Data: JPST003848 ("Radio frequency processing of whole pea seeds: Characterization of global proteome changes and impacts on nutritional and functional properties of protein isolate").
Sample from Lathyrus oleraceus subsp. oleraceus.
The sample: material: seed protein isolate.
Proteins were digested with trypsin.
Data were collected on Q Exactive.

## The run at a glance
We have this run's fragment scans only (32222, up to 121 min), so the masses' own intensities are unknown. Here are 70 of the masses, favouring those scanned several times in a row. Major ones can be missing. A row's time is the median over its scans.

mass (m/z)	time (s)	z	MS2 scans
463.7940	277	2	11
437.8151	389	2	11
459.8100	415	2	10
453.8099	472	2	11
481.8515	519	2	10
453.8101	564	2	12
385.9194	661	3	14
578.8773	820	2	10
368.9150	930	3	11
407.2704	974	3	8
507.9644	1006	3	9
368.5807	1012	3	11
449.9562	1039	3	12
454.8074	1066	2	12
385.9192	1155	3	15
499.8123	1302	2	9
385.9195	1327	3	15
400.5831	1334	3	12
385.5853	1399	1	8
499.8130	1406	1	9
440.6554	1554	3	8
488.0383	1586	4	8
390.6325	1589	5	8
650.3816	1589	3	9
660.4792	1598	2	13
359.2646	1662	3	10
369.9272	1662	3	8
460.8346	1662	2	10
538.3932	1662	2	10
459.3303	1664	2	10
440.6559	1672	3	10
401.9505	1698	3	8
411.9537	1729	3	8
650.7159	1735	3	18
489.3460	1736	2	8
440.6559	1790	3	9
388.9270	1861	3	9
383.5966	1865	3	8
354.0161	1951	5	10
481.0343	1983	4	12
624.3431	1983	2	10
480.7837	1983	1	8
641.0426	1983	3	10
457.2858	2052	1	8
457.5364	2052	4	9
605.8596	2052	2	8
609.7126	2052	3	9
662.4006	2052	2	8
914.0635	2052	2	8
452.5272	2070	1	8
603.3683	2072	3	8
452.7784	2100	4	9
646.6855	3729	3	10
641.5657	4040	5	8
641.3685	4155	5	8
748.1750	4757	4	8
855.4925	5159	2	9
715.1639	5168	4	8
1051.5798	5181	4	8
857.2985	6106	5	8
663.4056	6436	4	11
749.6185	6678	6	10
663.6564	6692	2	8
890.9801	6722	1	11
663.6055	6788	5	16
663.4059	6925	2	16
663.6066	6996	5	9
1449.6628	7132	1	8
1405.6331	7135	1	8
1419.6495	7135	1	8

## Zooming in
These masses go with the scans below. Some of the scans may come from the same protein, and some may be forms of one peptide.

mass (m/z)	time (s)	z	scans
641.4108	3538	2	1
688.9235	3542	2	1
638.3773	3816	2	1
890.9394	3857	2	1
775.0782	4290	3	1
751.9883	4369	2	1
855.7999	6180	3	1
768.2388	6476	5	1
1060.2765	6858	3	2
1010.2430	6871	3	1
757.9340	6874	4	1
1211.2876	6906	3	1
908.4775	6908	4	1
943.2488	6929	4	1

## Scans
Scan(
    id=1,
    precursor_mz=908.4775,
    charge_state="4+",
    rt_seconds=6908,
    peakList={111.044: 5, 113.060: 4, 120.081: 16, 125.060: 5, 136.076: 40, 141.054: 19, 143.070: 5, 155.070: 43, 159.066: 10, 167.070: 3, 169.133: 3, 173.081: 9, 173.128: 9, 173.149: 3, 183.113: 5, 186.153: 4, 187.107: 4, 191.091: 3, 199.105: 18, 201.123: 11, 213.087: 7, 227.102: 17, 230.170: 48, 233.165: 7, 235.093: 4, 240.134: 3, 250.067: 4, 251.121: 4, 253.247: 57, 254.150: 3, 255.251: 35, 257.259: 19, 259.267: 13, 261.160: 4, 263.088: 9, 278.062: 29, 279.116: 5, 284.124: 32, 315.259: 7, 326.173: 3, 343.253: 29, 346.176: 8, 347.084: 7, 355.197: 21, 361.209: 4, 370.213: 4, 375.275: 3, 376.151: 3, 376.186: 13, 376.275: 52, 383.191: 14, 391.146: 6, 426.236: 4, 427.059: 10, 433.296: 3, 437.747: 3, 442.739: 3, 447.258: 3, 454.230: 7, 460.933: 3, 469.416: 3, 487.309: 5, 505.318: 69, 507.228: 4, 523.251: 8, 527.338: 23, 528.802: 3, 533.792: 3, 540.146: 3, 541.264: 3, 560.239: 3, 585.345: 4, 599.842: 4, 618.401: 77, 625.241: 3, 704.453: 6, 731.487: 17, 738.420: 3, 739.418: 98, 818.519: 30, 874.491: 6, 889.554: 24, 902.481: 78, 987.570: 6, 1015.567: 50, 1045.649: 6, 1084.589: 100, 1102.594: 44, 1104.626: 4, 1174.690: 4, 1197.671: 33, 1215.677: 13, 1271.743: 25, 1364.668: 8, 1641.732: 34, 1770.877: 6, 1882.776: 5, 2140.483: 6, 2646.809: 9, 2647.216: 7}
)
Shortlist:
  [+229.1629]-LPSPDYLSIC[+45.9877]QC[+45.9877]LMFLDVPEGVASILEK[+229.1629]	probable, 90%
Labelled peaks:
m/z 120.081: F immonium
m/z 136.076: Y immonium
m/z 173.128: internal-LS-CO
m/z 183.113: internal-LS-H2O
m/z 201.123: internal-LS
m/z 213.087: internal-PD
m/z 227.102: internal-PE
m/z 230.170: cleaved tag
m/z 233.165: internal-FL-CO
m/z 235.093: internal-IC[+45.9877]-CO
m/z 250.067: internal-C[+45.9877]Q-CO
m/z 251.121: internal-MF-CO
m/z 261.160: internal-FL
m/z 263.088: internal-IC[+45.9877]
m/z 278.062: internal-C[+45.9877]Q
m/z 279.116: internal-MF
m/z 284.124: internal-PEG
m/z 315.259: a1
m/z 326.173: internal-VPE
m/z 343.253: b1
m/z 376.151: internal-PDY
m/z 376.186: internal-FLD
m/z 376.275: y1
m/z 383.191: internal-VPEG
m/z 391.146: internal-IC[+45.9877]Q
m/z 427.059: internal-C[+45.9877]QC[+45.9877]
m/z 454.230: internal-PEGVA
m/z 487.309: y2-H2O
m/z 505.318: y2
m/z 507.228: internal-MFLD
m/z 527.338: b3
m/z 540.146: internal-IC[+45.9877]QC[+45.9877]
m/z 541.264: internal-PEGVAS
m/z 560.239: internal-PSPDY
m/z 618.401: y3
m/z 731.487: y4
m/z 739.418: b5
m/z 818.519: y5
m/z 874.491: a6
m/z 889.554: y6
m/z 902.481: b6
m/z 987.570: a7
m/z 1015.567: b7
m/z 1045.649: y8
m/z 1084.589: b8-H2O
m/z 1102.594: b8
m/z 1174.690: y9
m/z 1197.671: b9-H2O
m/z 1215.677: b9
m/z 1271.743: y10
m/z 1364.668: b10
m/z 1641.732: b12

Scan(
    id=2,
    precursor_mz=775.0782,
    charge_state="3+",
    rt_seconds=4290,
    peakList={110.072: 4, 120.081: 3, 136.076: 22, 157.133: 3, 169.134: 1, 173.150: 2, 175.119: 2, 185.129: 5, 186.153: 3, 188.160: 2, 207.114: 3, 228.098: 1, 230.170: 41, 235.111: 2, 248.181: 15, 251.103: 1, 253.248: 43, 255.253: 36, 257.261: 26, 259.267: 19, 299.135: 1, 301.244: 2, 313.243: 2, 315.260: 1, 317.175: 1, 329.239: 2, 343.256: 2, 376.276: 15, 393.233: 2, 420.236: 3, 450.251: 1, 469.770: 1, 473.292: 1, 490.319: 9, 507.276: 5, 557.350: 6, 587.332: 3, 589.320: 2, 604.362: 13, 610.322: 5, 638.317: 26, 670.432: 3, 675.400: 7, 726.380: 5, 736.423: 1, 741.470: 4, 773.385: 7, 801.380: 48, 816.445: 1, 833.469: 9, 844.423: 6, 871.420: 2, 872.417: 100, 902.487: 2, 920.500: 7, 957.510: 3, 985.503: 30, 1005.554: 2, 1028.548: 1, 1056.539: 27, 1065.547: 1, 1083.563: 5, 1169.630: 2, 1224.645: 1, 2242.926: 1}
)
Shortlist:
  [TMT6plex]-YGGMYALALAYSGTANNK[TMT6plex]	secure, 99%
Labelled peaks:
m/z 136.076: Y immonium
m/z 157.133: internal-AL-CO
m/z 185.129: internal-AL
m/z 230.170: cleaved tag
m/z 251.103: internal-YS
m/z 376.276: y1
m/z 393.233: b1
m/z 450.251: b2
m/z 473.292: y2-NH3
m/z 490.319: y2
m/z 507.276: b3
m/z 587.332: y3-NH3
m/z 604.362: y3
m/z 610.322: a4
m/z 638.317: b4
m/z 675.400: y4
m/z 773.385: a5
m/z 801.380: b5
m/z 816.445: y6-NH3
m/z 833.469: y6
m/z 844.423: a6
m/z 872.417: b6
m/z 902.487: y7-H2O
m/z 920.500: y7
m/z 957.510: a7
m/z 985.503: b7
m/z 1028.548: a8
m/z 1056.539: b8
m/z 1065.547: y8-H2O
m/z 1083.563: y8
m/z 1169.630: b9

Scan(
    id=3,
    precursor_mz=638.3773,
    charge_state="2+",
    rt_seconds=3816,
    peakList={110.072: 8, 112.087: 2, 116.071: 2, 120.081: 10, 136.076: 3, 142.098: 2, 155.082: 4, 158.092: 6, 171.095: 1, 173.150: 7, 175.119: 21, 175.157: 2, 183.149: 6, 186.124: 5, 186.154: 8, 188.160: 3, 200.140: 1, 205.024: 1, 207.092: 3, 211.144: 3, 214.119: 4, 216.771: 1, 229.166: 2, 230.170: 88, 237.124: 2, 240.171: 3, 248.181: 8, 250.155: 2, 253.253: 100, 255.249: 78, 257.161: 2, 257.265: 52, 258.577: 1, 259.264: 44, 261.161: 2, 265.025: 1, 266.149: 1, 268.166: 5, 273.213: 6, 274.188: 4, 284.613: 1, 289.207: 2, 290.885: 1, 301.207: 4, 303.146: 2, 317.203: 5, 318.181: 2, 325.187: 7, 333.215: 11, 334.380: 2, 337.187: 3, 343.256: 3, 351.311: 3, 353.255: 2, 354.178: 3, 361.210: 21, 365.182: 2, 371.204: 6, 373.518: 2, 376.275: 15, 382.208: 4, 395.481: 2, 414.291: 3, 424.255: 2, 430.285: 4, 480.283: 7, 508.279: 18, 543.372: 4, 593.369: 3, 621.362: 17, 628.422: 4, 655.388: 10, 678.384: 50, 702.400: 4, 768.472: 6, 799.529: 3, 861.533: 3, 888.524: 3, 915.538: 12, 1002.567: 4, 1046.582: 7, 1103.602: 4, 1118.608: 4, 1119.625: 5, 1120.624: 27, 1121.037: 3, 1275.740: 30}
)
Shortlist:
  [TMT6plex]-MFLGPINVR	secure, 99%
Labelled peaks:
m/z 112.087: R-NH3 immonium
m/z 120.081: F immonium
m/z 158.092: y1-NH3
m/z 175.119: y1
m/z 230.170: cleaved tag
m/z 257.161: y2-NH3
m/z 268.166: internal-LGP
m/z 274.188: y2
m/z 318.181: internal-FLG
m/z 325.187: internal-PIN
m/z 333.215: a1
m/z 361.210: b1
m/z 371.204: y3-NH3
m/z 382.208: internal-GPIN
m/z 424.255: internal-PINV
m/z 480.283: a2
m/z 508.279: b2
m/z 593.369: a3
m/z 621.362: b3
m/z 655.388: y6
m/z 678.384: b4
m/z 768.472: y7
m/z 888.524: b6
m/z 915.538: y8
m/z 1002.567: b7
m/z 1275.740: prec

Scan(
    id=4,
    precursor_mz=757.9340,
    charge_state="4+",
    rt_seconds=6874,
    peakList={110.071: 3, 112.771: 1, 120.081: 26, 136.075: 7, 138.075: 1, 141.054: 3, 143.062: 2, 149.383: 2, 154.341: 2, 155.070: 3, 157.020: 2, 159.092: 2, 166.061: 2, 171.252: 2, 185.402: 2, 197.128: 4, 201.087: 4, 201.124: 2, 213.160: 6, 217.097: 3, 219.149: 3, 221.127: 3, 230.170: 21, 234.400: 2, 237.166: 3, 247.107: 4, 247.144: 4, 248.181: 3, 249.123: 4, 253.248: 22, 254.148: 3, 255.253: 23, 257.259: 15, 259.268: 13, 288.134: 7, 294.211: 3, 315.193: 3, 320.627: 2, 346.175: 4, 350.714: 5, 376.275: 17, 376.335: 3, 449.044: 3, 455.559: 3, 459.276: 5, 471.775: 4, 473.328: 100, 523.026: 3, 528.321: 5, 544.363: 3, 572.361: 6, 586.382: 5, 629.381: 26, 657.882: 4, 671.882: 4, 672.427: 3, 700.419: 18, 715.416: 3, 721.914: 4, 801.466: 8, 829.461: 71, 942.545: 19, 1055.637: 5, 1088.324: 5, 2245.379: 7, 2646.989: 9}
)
Shortlist:
  [TMT6plex]-GTALGAEIIGTFVLVYTVFSATDPK[TMT6plex]	probable, 90%
Labelled peaks:
m/z 120.081: F immonium
m/z 136.075: Y immonium
m/z 201.087: internal-AE
m/z 201.124: internal-TV
m/z 213.160: internal-VL
m/z 219.149: internal-FV-CO
m/z 221.127: internal-TF-CO
m/z 230.170: cleaved tag
m/z 237.166: y2^2
m/z 247.144: internal-FV
m/z 249.123: internal-TF
m/z 376.275: y1
m/z 459.276: b3
m/z 473.328: y2
m/z 544.363: a4
m/z 572.361: b4
m/z 629.381: b5
m/z 672.427: a6
m/z 700.419: b6
m/z 801.466: a7
m/z 829.461: b7
m/z 942.545: b8
m/z 1055.637: b9

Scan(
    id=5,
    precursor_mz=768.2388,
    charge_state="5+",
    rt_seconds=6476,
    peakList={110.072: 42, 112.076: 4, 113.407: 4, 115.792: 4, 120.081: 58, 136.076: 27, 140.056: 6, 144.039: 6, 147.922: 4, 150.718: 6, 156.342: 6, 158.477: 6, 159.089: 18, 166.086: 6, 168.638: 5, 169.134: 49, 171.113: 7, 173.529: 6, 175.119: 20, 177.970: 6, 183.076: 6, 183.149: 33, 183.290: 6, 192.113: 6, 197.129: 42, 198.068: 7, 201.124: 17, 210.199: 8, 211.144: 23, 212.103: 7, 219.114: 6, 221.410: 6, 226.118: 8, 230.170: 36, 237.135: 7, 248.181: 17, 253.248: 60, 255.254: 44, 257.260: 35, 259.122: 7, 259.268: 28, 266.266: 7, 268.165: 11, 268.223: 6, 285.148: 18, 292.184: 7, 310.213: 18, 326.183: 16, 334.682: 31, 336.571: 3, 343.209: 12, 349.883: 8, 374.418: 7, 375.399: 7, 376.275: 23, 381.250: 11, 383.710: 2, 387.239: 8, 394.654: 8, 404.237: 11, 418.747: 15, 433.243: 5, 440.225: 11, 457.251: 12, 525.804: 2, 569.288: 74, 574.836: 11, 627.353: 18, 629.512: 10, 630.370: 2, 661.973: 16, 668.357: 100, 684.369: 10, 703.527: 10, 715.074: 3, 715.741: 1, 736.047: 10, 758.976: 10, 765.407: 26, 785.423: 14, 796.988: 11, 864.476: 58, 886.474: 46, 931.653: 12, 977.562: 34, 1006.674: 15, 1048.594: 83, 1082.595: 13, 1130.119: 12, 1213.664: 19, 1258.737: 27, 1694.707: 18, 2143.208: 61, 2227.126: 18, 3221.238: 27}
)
Shortlist:
  [TMT6plex]-DSHVPVLAPLPIGFAVFMVHLATIPVTGTGINPAR	probable, 90%
Labelled peaks:
m/z 110.072: H immonium
m/z 120.081: F immonium
m/z 169.134: internal-VP-CO
m/z 171.113: internal-IG
m/z 175.119: y1
m/z 183.149: internal-PL-CO
m/z 197.129: internal-VP
m/z 201.124: internal-VT
m/z 211.144: internal-PL
m/z 212.103: internal-NP
m/z 219.114: internal-FA
m/z 230.170: cleaved tag
m/z 237.135: internal-HV
m/z 268.165: internal-PIG
m/z 285.148: b3^2
m/z 310.213: internal-PVL
m/z 326.183: y3-NH3
m/z 334.682: b4^2
m/z 343.209: y3
m/z 381.250: internal-PVLA
m/z 404.237: a2
m/z 440.225: y4-NH3
m/z 457.251: y4
m/z 569.288: b3
m/z 627.353: y6
m/z 668.357: b4
m/z 765.407: b5
m/z 785.423: y8
m/z 864.476: b6
m/z 886.474: y9
m/z 977.562: b7
m/z 1048.594: b8
m/z 1082.595: y11
m/z 1258.737: b10

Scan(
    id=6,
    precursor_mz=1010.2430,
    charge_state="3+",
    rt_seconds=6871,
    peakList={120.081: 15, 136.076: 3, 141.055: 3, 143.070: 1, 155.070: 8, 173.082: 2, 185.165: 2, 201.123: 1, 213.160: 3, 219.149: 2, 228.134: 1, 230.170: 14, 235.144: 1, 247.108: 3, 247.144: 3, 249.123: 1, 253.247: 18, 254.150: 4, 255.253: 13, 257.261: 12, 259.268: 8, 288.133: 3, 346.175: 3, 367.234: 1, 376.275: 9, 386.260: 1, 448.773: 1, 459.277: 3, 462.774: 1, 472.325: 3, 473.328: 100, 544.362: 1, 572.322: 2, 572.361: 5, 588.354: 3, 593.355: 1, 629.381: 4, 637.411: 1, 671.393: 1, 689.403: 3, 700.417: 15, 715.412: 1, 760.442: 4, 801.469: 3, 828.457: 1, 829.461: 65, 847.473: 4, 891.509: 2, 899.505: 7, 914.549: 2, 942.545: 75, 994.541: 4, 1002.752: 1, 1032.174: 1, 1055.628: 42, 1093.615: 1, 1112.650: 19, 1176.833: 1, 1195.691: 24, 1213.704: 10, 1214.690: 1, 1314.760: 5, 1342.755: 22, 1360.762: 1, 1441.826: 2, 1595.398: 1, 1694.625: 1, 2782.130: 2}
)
Same neutral mass as scan 4, at another charge and at about the same time. The peaks in common include that scan's b4, b5, b6, b7, b8, b9, y1 and y2.
Shortlist:
  [TMT6plex]-GTALGAEIIGTFVLVYTVFSATDPK[TMT6plex]	secure, 99%
Labelled peaks:
m/z 120.081: F immonium
m/z 136.076: Y immonium
m/z 185.165: internal-VL-CO
m/z 201.123: internal-TV
m/z 213.160: internal-VL
m/z 219.149: internal-FV-CO
m/z 230.170: cleaved tag
m/z 247.144: internal-FV
m/z 249.123: internal-TF
m/z 376.275: y1
m/z 459.277: b3
m/z 473.328: y2
m/z 544.362: a4
m/z 572.361: b4
m/z 588.354: y3
m/z 629.381: b5
m/z 671.393: y4-H2O
m/z 689.403: y4
m/z 700.417: b6
m/z 760.442: y5
m/z 801.469: a7
m/z 829.461: b7
m/z 847.473: y6
m/z 899.505: y14-H2O^2
m/z 914.549: a8
m/z 942.545: b8
m/z 994.541: y7
m/z 1055.628: b9
m/z 1093.615: y8
m/z 1112.650: b10
m/z 1195.691: b11-H2O
m/z 1213.704: b11
m/z 1342.755: b12-H2O
m/z 1360.762: b12
m/z 1441.826: b13-H2O

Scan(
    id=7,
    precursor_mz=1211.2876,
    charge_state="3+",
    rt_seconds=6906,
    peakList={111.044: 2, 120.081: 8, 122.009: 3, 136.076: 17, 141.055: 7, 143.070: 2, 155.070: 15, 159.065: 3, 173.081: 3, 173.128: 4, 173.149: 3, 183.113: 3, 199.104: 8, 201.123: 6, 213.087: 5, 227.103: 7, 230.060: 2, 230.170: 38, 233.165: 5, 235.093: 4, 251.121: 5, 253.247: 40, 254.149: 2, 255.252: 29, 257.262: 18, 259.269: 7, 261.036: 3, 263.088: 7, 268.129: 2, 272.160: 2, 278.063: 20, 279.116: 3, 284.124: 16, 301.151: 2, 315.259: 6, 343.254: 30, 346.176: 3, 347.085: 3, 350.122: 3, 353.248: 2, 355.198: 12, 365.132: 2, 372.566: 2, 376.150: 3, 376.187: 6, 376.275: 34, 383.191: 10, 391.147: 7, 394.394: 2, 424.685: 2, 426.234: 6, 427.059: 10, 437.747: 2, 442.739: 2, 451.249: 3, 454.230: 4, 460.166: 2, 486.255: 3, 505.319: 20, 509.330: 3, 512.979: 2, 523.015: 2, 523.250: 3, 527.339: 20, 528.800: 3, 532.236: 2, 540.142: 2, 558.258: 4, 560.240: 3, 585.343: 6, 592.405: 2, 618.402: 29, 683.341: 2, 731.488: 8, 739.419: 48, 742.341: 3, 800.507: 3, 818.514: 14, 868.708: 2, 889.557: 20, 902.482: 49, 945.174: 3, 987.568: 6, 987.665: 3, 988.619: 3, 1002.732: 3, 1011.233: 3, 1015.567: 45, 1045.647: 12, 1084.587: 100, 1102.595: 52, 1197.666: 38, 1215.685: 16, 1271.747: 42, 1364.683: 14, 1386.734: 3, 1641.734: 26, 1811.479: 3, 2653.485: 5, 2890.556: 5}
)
Shortlist:
  [+229.1629]-LPSPDYLSIC[+45.9877]QC[+45.9877]LMFLDVPEGVASILEK[+229.1629] at M+1	probable, 90%
Labelled peaks:
m/z 120.081: F immonium
m/z 136.076: Y immonium
m/z 173.128: internal-LS-CO
m/z 183.113: internal-LS-H2O
m/z 201.123: internal-LS
m/z 213.087: internal-PD
m/z 227.103: internal-PE
m/z 230.170: cleaved tag
m/z 235.093: internal-IC[+45.9877]-CO
m/z 251.121: internal-MF-CO
m/z 254.149: internal-ASI-H2O
m/z 263.088: internal-IC[+45.9877]
m/z 272.160: internal-ASI
m/z 278.063: internal-C[+45.9877]Q
m/z 279.116: internal-MF
m/z 284.124: internal-PEG
m/z 315.259: a1
m/z 343.254: b1
m/z 350.122: internal-SIC[+45.9877]
m/z 376.150: internal-PDY
m/z 376.187: internal-FLD
m/z 376.275: y1
m/z 383.191: internal-VPEG
m/z 391.147: internal-IC[+45.9877]Q
m/z 427.059: internal-C[+45.9877]QC[+45.9877]
m/z 454.230: internal-PEGVA
m/z 505.319: y2
m/z 509.330: b3-H2O
m/z 527.339: b3
m/z 540.142: internal-IC[+45.9877]QC[+45.9877]
m/z 618.402: y3
m/z 731.488: y4
m/z 739.419: b5
m/z 800.507: y5-H2O
m/z 818.514: y5
m/z 889.557: y6
m/z 902.482: b6
m/z 987.568: a7
m/z 988.619: y7
m/z 1015.567: b7
m/z 1045.647: y8
m/z 1084.587: b8-H2O
m/z 1102.595: b8
m/z 1197.666: b9-H2O
m/z 1215.685: b9
m/z 1271.747: y10
m/z 1364.683: b10
m/z 1641.734: b12

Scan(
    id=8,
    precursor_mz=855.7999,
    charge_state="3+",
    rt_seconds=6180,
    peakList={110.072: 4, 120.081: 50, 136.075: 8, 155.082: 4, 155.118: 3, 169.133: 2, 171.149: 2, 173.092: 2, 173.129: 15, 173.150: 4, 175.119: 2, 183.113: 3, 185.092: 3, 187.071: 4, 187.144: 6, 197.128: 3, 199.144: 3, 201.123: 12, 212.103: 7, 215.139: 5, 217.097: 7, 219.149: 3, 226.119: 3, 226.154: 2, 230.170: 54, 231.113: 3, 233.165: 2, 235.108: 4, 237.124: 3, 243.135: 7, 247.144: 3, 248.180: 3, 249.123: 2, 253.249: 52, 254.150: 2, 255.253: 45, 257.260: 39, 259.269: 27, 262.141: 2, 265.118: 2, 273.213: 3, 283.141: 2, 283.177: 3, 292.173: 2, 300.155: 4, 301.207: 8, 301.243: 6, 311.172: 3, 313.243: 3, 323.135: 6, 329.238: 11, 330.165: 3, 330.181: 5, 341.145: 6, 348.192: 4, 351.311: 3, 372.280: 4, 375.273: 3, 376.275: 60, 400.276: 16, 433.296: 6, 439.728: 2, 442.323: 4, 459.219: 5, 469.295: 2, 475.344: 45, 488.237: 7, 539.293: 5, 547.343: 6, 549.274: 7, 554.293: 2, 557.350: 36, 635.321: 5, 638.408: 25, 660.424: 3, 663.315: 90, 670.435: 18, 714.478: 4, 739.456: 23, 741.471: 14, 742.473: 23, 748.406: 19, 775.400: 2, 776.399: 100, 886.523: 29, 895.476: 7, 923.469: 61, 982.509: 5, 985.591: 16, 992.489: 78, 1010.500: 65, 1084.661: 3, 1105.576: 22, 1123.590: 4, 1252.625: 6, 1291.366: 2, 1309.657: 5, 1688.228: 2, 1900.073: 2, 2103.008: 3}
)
Shortlist:
  [+229.1629]-AVC[+45.9877]NLFSLEGATVVFTYVK[+229.1629]	probable, 90%
Labelled peaks:
m/z 120.081: F immonium
m/z 136.075: Y immonium
m/z 155.082: internal-AT-H2O
m/z 171.149: internal-VV-CO
m/z 173.092: internal-AT
m/z 173.129: internal-SL-CO
m/z 183.113: internal-SL-H2O
m/z 187.071: internal-EG
m/z 199.144: internal-VV
m/z 201.123: internal-SL
m/z 215.139: internal-LE-CO
m/z 217.097: internal-FS-H2O
m/z 219.149: internal-VF-CO
m/z 230.170: cleaved tag
m/z 231.113: internal-FT-H2O
m/z 235.108: internal-FS
m/z 237.124: internal-TY-CO
m/z 243.135: internal-LE
m/z 247.144: internal-VF
m/z 249.123: internal-FT
m/z 265.118: internal-TY
m/z 273.213: a1
m/z 300.155: internal-LEG
m/z 301.207: b1
m/z 330.165: internal-SLE
m/z 330.181: internal-LFS-H2O
m/z 348.192: internal-LFS
m/z 372.280: a2
m/z 376.275: y1
m/z 400.276: b2
m/z 475.344: y2
m/z 549.274: b3
m/z 635.321: a4
m/z 638.408: y3
m/z 663.315: b4
m/z 739.456: y4
m/z 748.406: a5
m/z 776.399: b5
m/z 886.523: y5
m/z 895.476: a6
m/z 923.469: b6
m/z 982.509: a7
m/z 985.591: y6
m/z 992.489: b7-H2O
m/z 1010.500: b7
m/z 1084.661: y7
m/z 1105.576: b8-H2O
m/z 1123.590: b8
m/z 1252.625: b9
m/z 1309.657: b10

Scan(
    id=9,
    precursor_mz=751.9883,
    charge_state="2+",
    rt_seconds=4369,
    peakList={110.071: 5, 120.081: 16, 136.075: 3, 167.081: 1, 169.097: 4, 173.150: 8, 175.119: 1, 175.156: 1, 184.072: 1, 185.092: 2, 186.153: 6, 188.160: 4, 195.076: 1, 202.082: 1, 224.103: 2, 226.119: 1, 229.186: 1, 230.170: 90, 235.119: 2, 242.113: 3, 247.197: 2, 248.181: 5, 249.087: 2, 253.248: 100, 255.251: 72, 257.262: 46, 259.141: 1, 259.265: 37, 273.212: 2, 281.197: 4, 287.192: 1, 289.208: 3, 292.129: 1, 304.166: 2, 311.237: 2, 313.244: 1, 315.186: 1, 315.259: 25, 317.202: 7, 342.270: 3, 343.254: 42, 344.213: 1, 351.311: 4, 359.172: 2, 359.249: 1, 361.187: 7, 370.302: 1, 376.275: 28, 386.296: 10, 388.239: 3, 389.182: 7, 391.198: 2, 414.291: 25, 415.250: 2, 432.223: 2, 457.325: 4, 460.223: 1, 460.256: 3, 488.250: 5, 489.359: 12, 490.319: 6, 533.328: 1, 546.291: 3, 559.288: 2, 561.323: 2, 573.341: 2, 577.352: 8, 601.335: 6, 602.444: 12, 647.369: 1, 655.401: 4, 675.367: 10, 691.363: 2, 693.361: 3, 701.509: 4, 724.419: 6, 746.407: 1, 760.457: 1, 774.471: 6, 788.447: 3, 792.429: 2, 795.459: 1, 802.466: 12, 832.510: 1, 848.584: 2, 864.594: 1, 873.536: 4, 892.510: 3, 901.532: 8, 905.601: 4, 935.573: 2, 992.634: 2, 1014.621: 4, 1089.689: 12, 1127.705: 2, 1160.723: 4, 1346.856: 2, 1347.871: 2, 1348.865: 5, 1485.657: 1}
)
Shortlist:
  [TMT6plex]-LAPSGFVLLK[TMT6plex]	secure, 99%
Labelled peaks:
m/z 120.081: F immonium
m/z 224.103: internal-PSG-H2O
m/z 230.170: cleaved tag
m/z 242.113: internal-PSG
m/z 292.129: internal-SGF
m/z 304.166: internal-GFV
m/z 315.259: a1
m/z 343.254: b1
m/z 359.249: y1-NH3
m/z 376.275: y1
m/z 386.296: a2
m/z 389.182: internal-PSGF
m/z 391.198: internal-SGFV
m/z 414.291: b2
m/z 488.250: internal-PSGFV
m/z 489.359: y2
m/z 601.335: internal-PSGFVL
m/z 602.444: y3
m/z 655.401: b5
m/z 701.509: y4
m/z 774.471: a6
m/z 802.466: b6
m/z 848.584: y5
m/z 873.536: a7
m/z 901.532: b7
m/z 905.601: y6
m/z 992.634: y7
m/z 1014.621: b8
m/z 1089.689: y8
m/z 1127.705: b9
m/z 1160.723: y9

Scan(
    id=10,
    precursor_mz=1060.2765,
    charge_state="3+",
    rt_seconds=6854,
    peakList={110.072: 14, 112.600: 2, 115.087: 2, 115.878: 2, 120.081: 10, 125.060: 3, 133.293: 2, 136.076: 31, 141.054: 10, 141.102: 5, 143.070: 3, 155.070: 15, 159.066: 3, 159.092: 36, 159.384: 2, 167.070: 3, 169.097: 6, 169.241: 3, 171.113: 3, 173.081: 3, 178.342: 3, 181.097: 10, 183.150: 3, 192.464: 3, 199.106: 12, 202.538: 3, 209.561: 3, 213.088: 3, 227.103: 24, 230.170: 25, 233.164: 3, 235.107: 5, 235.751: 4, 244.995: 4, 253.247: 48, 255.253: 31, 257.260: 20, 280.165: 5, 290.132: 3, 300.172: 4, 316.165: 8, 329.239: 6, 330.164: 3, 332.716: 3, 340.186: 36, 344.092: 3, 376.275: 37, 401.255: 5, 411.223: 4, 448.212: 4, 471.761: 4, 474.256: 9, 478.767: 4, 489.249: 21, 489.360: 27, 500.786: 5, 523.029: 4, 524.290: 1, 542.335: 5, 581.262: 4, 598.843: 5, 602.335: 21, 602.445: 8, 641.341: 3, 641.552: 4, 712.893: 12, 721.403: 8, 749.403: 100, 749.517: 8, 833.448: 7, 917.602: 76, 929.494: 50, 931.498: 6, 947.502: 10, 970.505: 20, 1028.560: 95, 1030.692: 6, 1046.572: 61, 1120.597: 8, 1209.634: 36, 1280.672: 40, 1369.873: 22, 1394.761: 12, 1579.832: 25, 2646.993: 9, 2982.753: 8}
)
Shortlist:
  [TMT6plex]-GSDIFPTVYALWMVPELLPAFILK[TMT6plex]	secure, 99%
Labelled peaks:
m/z 120.081: F immonium
m/z 136.076: Y immonium
m/z 141.102: internal-PA-CO
m/z 159.092: W immonium
m/z 169.097: internal-PA
m/z 171.113: internal-PT-CO
m/z 181.097: internal-PT-H2O
m/z 199.106: internal-PT
m/z 227.103: internal-PE
m/z 230.170: cleaved tag
m/z 235.107: internal-YA
m/z 300.172: internal-LW
m/z 316.165: internal-PAF
m/z 340.186: internal-PEL
m/z 376.275: y1
m/z 489.249: b3
m/z 489.360: y2
m/z 542.335: internal-PAFIL
m/z 602.335: b4
m/z 602.445: y3
m/z 721.403: a5
m/z 749.403: b5
m/z 749.517: y4
m/z 917.602: y6
m/z 929.494: b7-H2O
m/z 947.502: b7
m/z 1028.560: b8-H2O
m/z 1030.692: y7
m/z 1046.572: b8
m/z 1209.634: b9
m/z 1280.672: b10
m/z 1369.873: y10
m/z 1579.832: b12

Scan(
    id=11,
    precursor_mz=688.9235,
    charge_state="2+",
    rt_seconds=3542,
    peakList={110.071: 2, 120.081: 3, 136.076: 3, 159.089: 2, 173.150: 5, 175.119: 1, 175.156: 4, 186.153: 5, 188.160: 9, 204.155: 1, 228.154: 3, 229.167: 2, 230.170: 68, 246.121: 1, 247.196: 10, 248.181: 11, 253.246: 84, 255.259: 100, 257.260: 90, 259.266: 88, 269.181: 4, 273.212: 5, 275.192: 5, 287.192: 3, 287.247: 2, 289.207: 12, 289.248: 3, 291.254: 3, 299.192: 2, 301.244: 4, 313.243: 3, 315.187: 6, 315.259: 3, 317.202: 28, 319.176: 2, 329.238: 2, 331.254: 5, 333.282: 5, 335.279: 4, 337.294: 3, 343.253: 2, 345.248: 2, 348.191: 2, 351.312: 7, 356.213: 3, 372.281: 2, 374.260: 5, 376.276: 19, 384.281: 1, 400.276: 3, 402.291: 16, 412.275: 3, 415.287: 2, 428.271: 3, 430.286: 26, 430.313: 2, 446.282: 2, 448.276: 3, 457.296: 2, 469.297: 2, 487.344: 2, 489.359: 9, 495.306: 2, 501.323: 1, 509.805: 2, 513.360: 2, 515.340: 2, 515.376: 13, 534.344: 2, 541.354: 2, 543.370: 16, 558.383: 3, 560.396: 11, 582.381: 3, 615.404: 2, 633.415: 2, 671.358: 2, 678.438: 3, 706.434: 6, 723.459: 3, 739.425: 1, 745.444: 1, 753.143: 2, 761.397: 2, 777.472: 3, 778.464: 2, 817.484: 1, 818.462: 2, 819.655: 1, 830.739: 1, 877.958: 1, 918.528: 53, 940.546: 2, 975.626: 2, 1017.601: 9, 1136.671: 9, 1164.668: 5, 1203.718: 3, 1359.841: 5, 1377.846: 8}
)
Shortlist: not identified

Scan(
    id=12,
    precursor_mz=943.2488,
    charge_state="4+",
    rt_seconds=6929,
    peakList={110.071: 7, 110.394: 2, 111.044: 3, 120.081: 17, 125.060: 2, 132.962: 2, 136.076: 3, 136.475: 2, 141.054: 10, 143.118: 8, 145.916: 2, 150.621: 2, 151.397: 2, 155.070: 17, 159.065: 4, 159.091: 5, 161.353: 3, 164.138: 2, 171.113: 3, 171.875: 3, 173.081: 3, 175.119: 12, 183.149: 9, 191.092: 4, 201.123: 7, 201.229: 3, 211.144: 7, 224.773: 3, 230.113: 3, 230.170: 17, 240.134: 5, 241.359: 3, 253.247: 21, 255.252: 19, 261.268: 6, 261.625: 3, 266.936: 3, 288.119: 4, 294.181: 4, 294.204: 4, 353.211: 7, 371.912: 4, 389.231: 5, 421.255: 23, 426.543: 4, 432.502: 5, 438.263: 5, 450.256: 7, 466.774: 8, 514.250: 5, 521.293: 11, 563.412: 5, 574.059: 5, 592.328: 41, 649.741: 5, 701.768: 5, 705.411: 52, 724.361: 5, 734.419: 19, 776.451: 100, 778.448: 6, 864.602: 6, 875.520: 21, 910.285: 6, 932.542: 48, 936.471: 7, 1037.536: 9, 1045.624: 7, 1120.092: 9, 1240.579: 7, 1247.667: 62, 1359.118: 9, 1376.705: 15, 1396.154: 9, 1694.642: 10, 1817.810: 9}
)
Shortlist:
  [+229.1629]-YGAALAVGISC[+45.9877]AGTGLSEAISLLEPLTSDVVDFVR	probable, 90%
Labelled peaks:
m/z 120.081: F immonium
m/z 136.076: Y immonium
m/z 143.118: internal-AV-CO
m/z 171.113: internal-AV
m/z 175.119: y1
m/z 183.149: internal-PL-CO
m/z 201.123: internal-IS
m/z 211.144: internal-PL
m/z 230.113: internal-AGT
m/z 230.170: cleaved tag
m/z 288.119: internal-SEA
m/z 421.255: y3
m/z 450.256: b2
m/z 514.250: internal-PLTSD
m/z 521.293: b3
m/z 592.328: b4
m/z 705.411: b5
m/z 734.419: y6
m/z 776.451: b6
m/z 875.520: b7
m/z 932.542: b8
m/z 936.471: y8
m/z 1037.536: y9
m/z 1045.624: b9
m/z 1247.667: y11
m/z 1376.705: y12

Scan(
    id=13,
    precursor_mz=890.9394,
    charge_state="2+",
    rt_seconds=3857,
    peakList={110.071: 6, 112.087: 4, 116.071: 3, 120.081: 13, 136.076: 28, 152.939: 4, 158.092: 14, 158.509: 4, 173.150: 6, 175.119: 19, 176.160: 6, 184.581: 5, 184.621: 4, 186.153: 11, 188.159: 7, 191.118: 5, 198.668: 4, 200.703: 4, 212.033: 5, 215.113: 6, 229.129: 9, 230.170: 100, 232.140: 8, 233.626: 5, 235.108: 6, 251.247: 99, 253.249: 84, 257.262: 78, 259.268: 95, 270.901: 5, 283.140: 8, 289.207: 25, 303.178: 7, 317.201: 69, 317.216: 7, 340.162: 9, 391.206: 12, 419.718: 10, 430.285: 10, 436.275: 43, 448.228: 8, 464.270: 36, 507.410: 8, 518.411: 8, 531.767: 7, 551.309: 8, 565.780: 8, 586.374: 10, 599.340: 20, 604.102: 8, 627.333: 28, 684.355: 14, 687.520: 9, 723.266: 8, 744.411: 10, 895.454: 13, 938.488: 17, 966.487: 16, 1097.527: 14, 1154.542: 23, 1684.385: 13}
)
Shortlist:
  [TMT6plex]-SFYGPGGAYAMFAGR	secure, 99%
Labelled peaks:
m/z 112.087: R-NH3 immonium
m/z 120.081: F immonium
m/z 136.076: Y immonium
m/z 158.092: y1-NH3
m/z 175.119: y1
m/z 215.113: y2-NH3
m/z 230.170: cleaved tag
m/z 232.140: y2
m/z 283.140: internal-PGGA
m/z 289.207: a1
m/z 303.178: y3
m/z 317.201: b1
m/z 436.275: a2
m/z 464.270: b2
m/z 599.340: a3
m/z 627.333: b3
m/z 684.355: b4
m/z 895.454: b7
m/z 938.488: a8
m/z 966.487: b8
m/z 1097.527: y11
m/z 1154.542: y12

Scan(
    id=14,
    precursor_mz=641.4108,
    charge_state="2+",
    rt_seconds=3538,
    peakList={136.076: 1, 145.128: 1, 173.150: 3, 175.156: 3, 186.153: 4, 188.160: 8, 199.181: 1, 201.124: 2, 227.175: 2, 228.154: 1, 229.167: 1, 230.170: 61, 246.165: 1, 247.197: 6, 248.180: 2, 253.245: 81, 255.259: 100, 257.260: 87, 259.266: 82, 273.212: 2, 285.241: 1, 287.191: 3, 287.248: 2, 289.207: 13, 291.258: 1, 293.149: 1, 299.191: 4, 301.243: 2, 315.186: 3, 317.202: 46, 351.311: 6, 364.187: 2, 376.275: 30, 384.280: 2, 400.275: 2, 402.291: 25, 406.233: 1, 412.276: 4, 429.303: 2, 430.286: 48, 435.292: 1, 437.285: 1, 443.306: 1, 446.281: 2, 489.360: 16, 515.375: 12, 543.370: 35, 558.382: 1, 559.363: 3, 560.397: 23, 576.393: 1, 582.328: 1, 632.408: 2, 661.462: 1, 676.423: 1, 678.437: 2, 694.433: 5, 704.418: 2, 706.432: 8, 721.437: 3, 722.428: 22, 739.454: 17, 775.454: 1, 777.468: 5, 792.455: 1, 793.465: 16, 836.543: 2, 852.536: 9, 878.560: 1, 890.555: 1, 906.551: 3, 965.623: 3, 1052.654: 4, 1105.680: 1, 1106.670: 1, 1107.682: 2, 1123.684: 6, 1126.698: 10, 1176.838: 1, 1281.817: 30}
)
Shortlist:
  [TMT6plex]-SLLYSIK[TMT6plex]	favoured, 75%
Labelled peaks:
m/z 136.076: Y immonium
m/z 230.170: cleaved tag
m/z 289.207: a1
m/z 317.202: b1
m/z 364.187: internal-LYS
m/z 376.275: y1
m/z 402.291: a2
m/z 412.276: b2-H2O
m/z 430.286: b2
m/z 489.360: y2
m/z 515.375: a3
m/z 543.370: b3
m/z 558.382: y3-H2O
m/z 559.363: y3-NH3
m/z 576.393: y3
m/z 632.408: prec-H2O^2
m/z 678.437: a4
m/z 706.432: b4
m/z 721.437: y4-H2O
m/z 722.428: y4-NH3
m/z 739.454: y4
m/z 775.454: b5-H2O
m/z 793.465: b5
m/z 852.536: y5
m/z 878.560: a6
m/z 906.551: b6
m/z 965.623: y6
m/z 1281.817: prec

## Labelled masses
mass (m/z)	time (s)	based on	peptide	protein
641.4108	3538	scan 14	[TMT6plex]-SLLYSIK[TMT6plex] (uncertain)	-
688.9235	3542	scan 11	unknown	-
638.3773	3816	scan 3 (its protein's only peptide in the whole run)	[TMT6plex]-MFLGPINVR	TMPIT-like protein (A0A9D5ABQ4) (rests on one peptide)
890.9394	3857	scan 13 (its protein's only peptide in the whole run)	[TMT6plex]-SFYGPGGAYAMFAGR	Bifunctional protein GlmU (A0A9D4WLX3) (rests on one peptide)
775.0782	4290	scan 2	[TMT6plex]-YGGMYALALAYSGTANNK[TMT6plex]	26S proteasome non-ATPase regulatory subunit 1 homolog (A0A9D4ZTB4)
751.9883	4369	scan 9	[TMT6plex]-LAPSGFVLLK[TMT6plex]	26S proteasome non-ATPase regulatory subunit 1 homolog (A0A9D4ZTB4)
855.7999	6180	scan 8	[+229.1629]-AVC[+45.9877]NLFSLEGATVVFTYVK[+229.1629]	Glucose and ribitol dehydrogenase (A0A9D5A5M3)
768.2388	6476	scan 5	[TMT6plex]-DSHVPVLAPLPIGFAVFMVHLATIPVTGTGINPAR	PIP2-2
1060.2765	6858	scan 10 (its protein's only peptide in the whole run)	[TMT6plex]-GSDIFPTVYALWMVPELLPAFILK[TMT6plex]	SUI1 domain-containing protein (A0A9D4VVZ4) (rests on one peptide)
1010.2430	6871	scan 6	[TMT6plex]-GTALGAEIIGTFVLVYTVFSATDPK[TMT6plex]	PIP2-2
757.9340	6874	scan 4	[TMT6plex]-GTALGAEIIGTFVLVYTVFSATDPK[TMT6plex]	PIP2-2
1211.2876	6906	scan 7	[+229.1629]-LPSPDYLSIC[+45.9877]QC[+45.9877]LMFLDVPEGVASILEK[+229.1629] at M+1	26S proteasome non-ATPase regulatory subunit 1 homolog (A0A9D4ZTB4)
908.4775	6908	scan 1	[+229.1629]-LPSPDYLSIC[+45.9877]QC[+45.9877]LMFLDVPEGVASILEK[+229.1629]	26S proteasome non-ATPase regulatory subunit 1 homolog (A0A9D4ZTB4)
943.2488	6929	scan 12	[+229.1629]-YGAALAVGISC[+45.9877]AGTGLSEAISLLEPLTSDVVDFVR	26S proteasome non-ATPase regulatory subunit 1 homolog (A0A9D4ZTB4)

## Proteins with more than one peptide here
- Scans 1, 2, 7, 9 and 12: 4 peptides of 26S proteasome non-ATPase regulatory subunit 1 homolog (KIW84_070205, A0A9D4ZTB4). These scans cover residues 213-240, 595-612, 665-699 and 943-952 of its 1005 residues.
- Scans 4, 5 and 6: 2 peptides of Aquaporin PIP2-7 (PIP2-2, W0M6C5). These scans cover residues 170-194 and 199-233 of its 287 residues.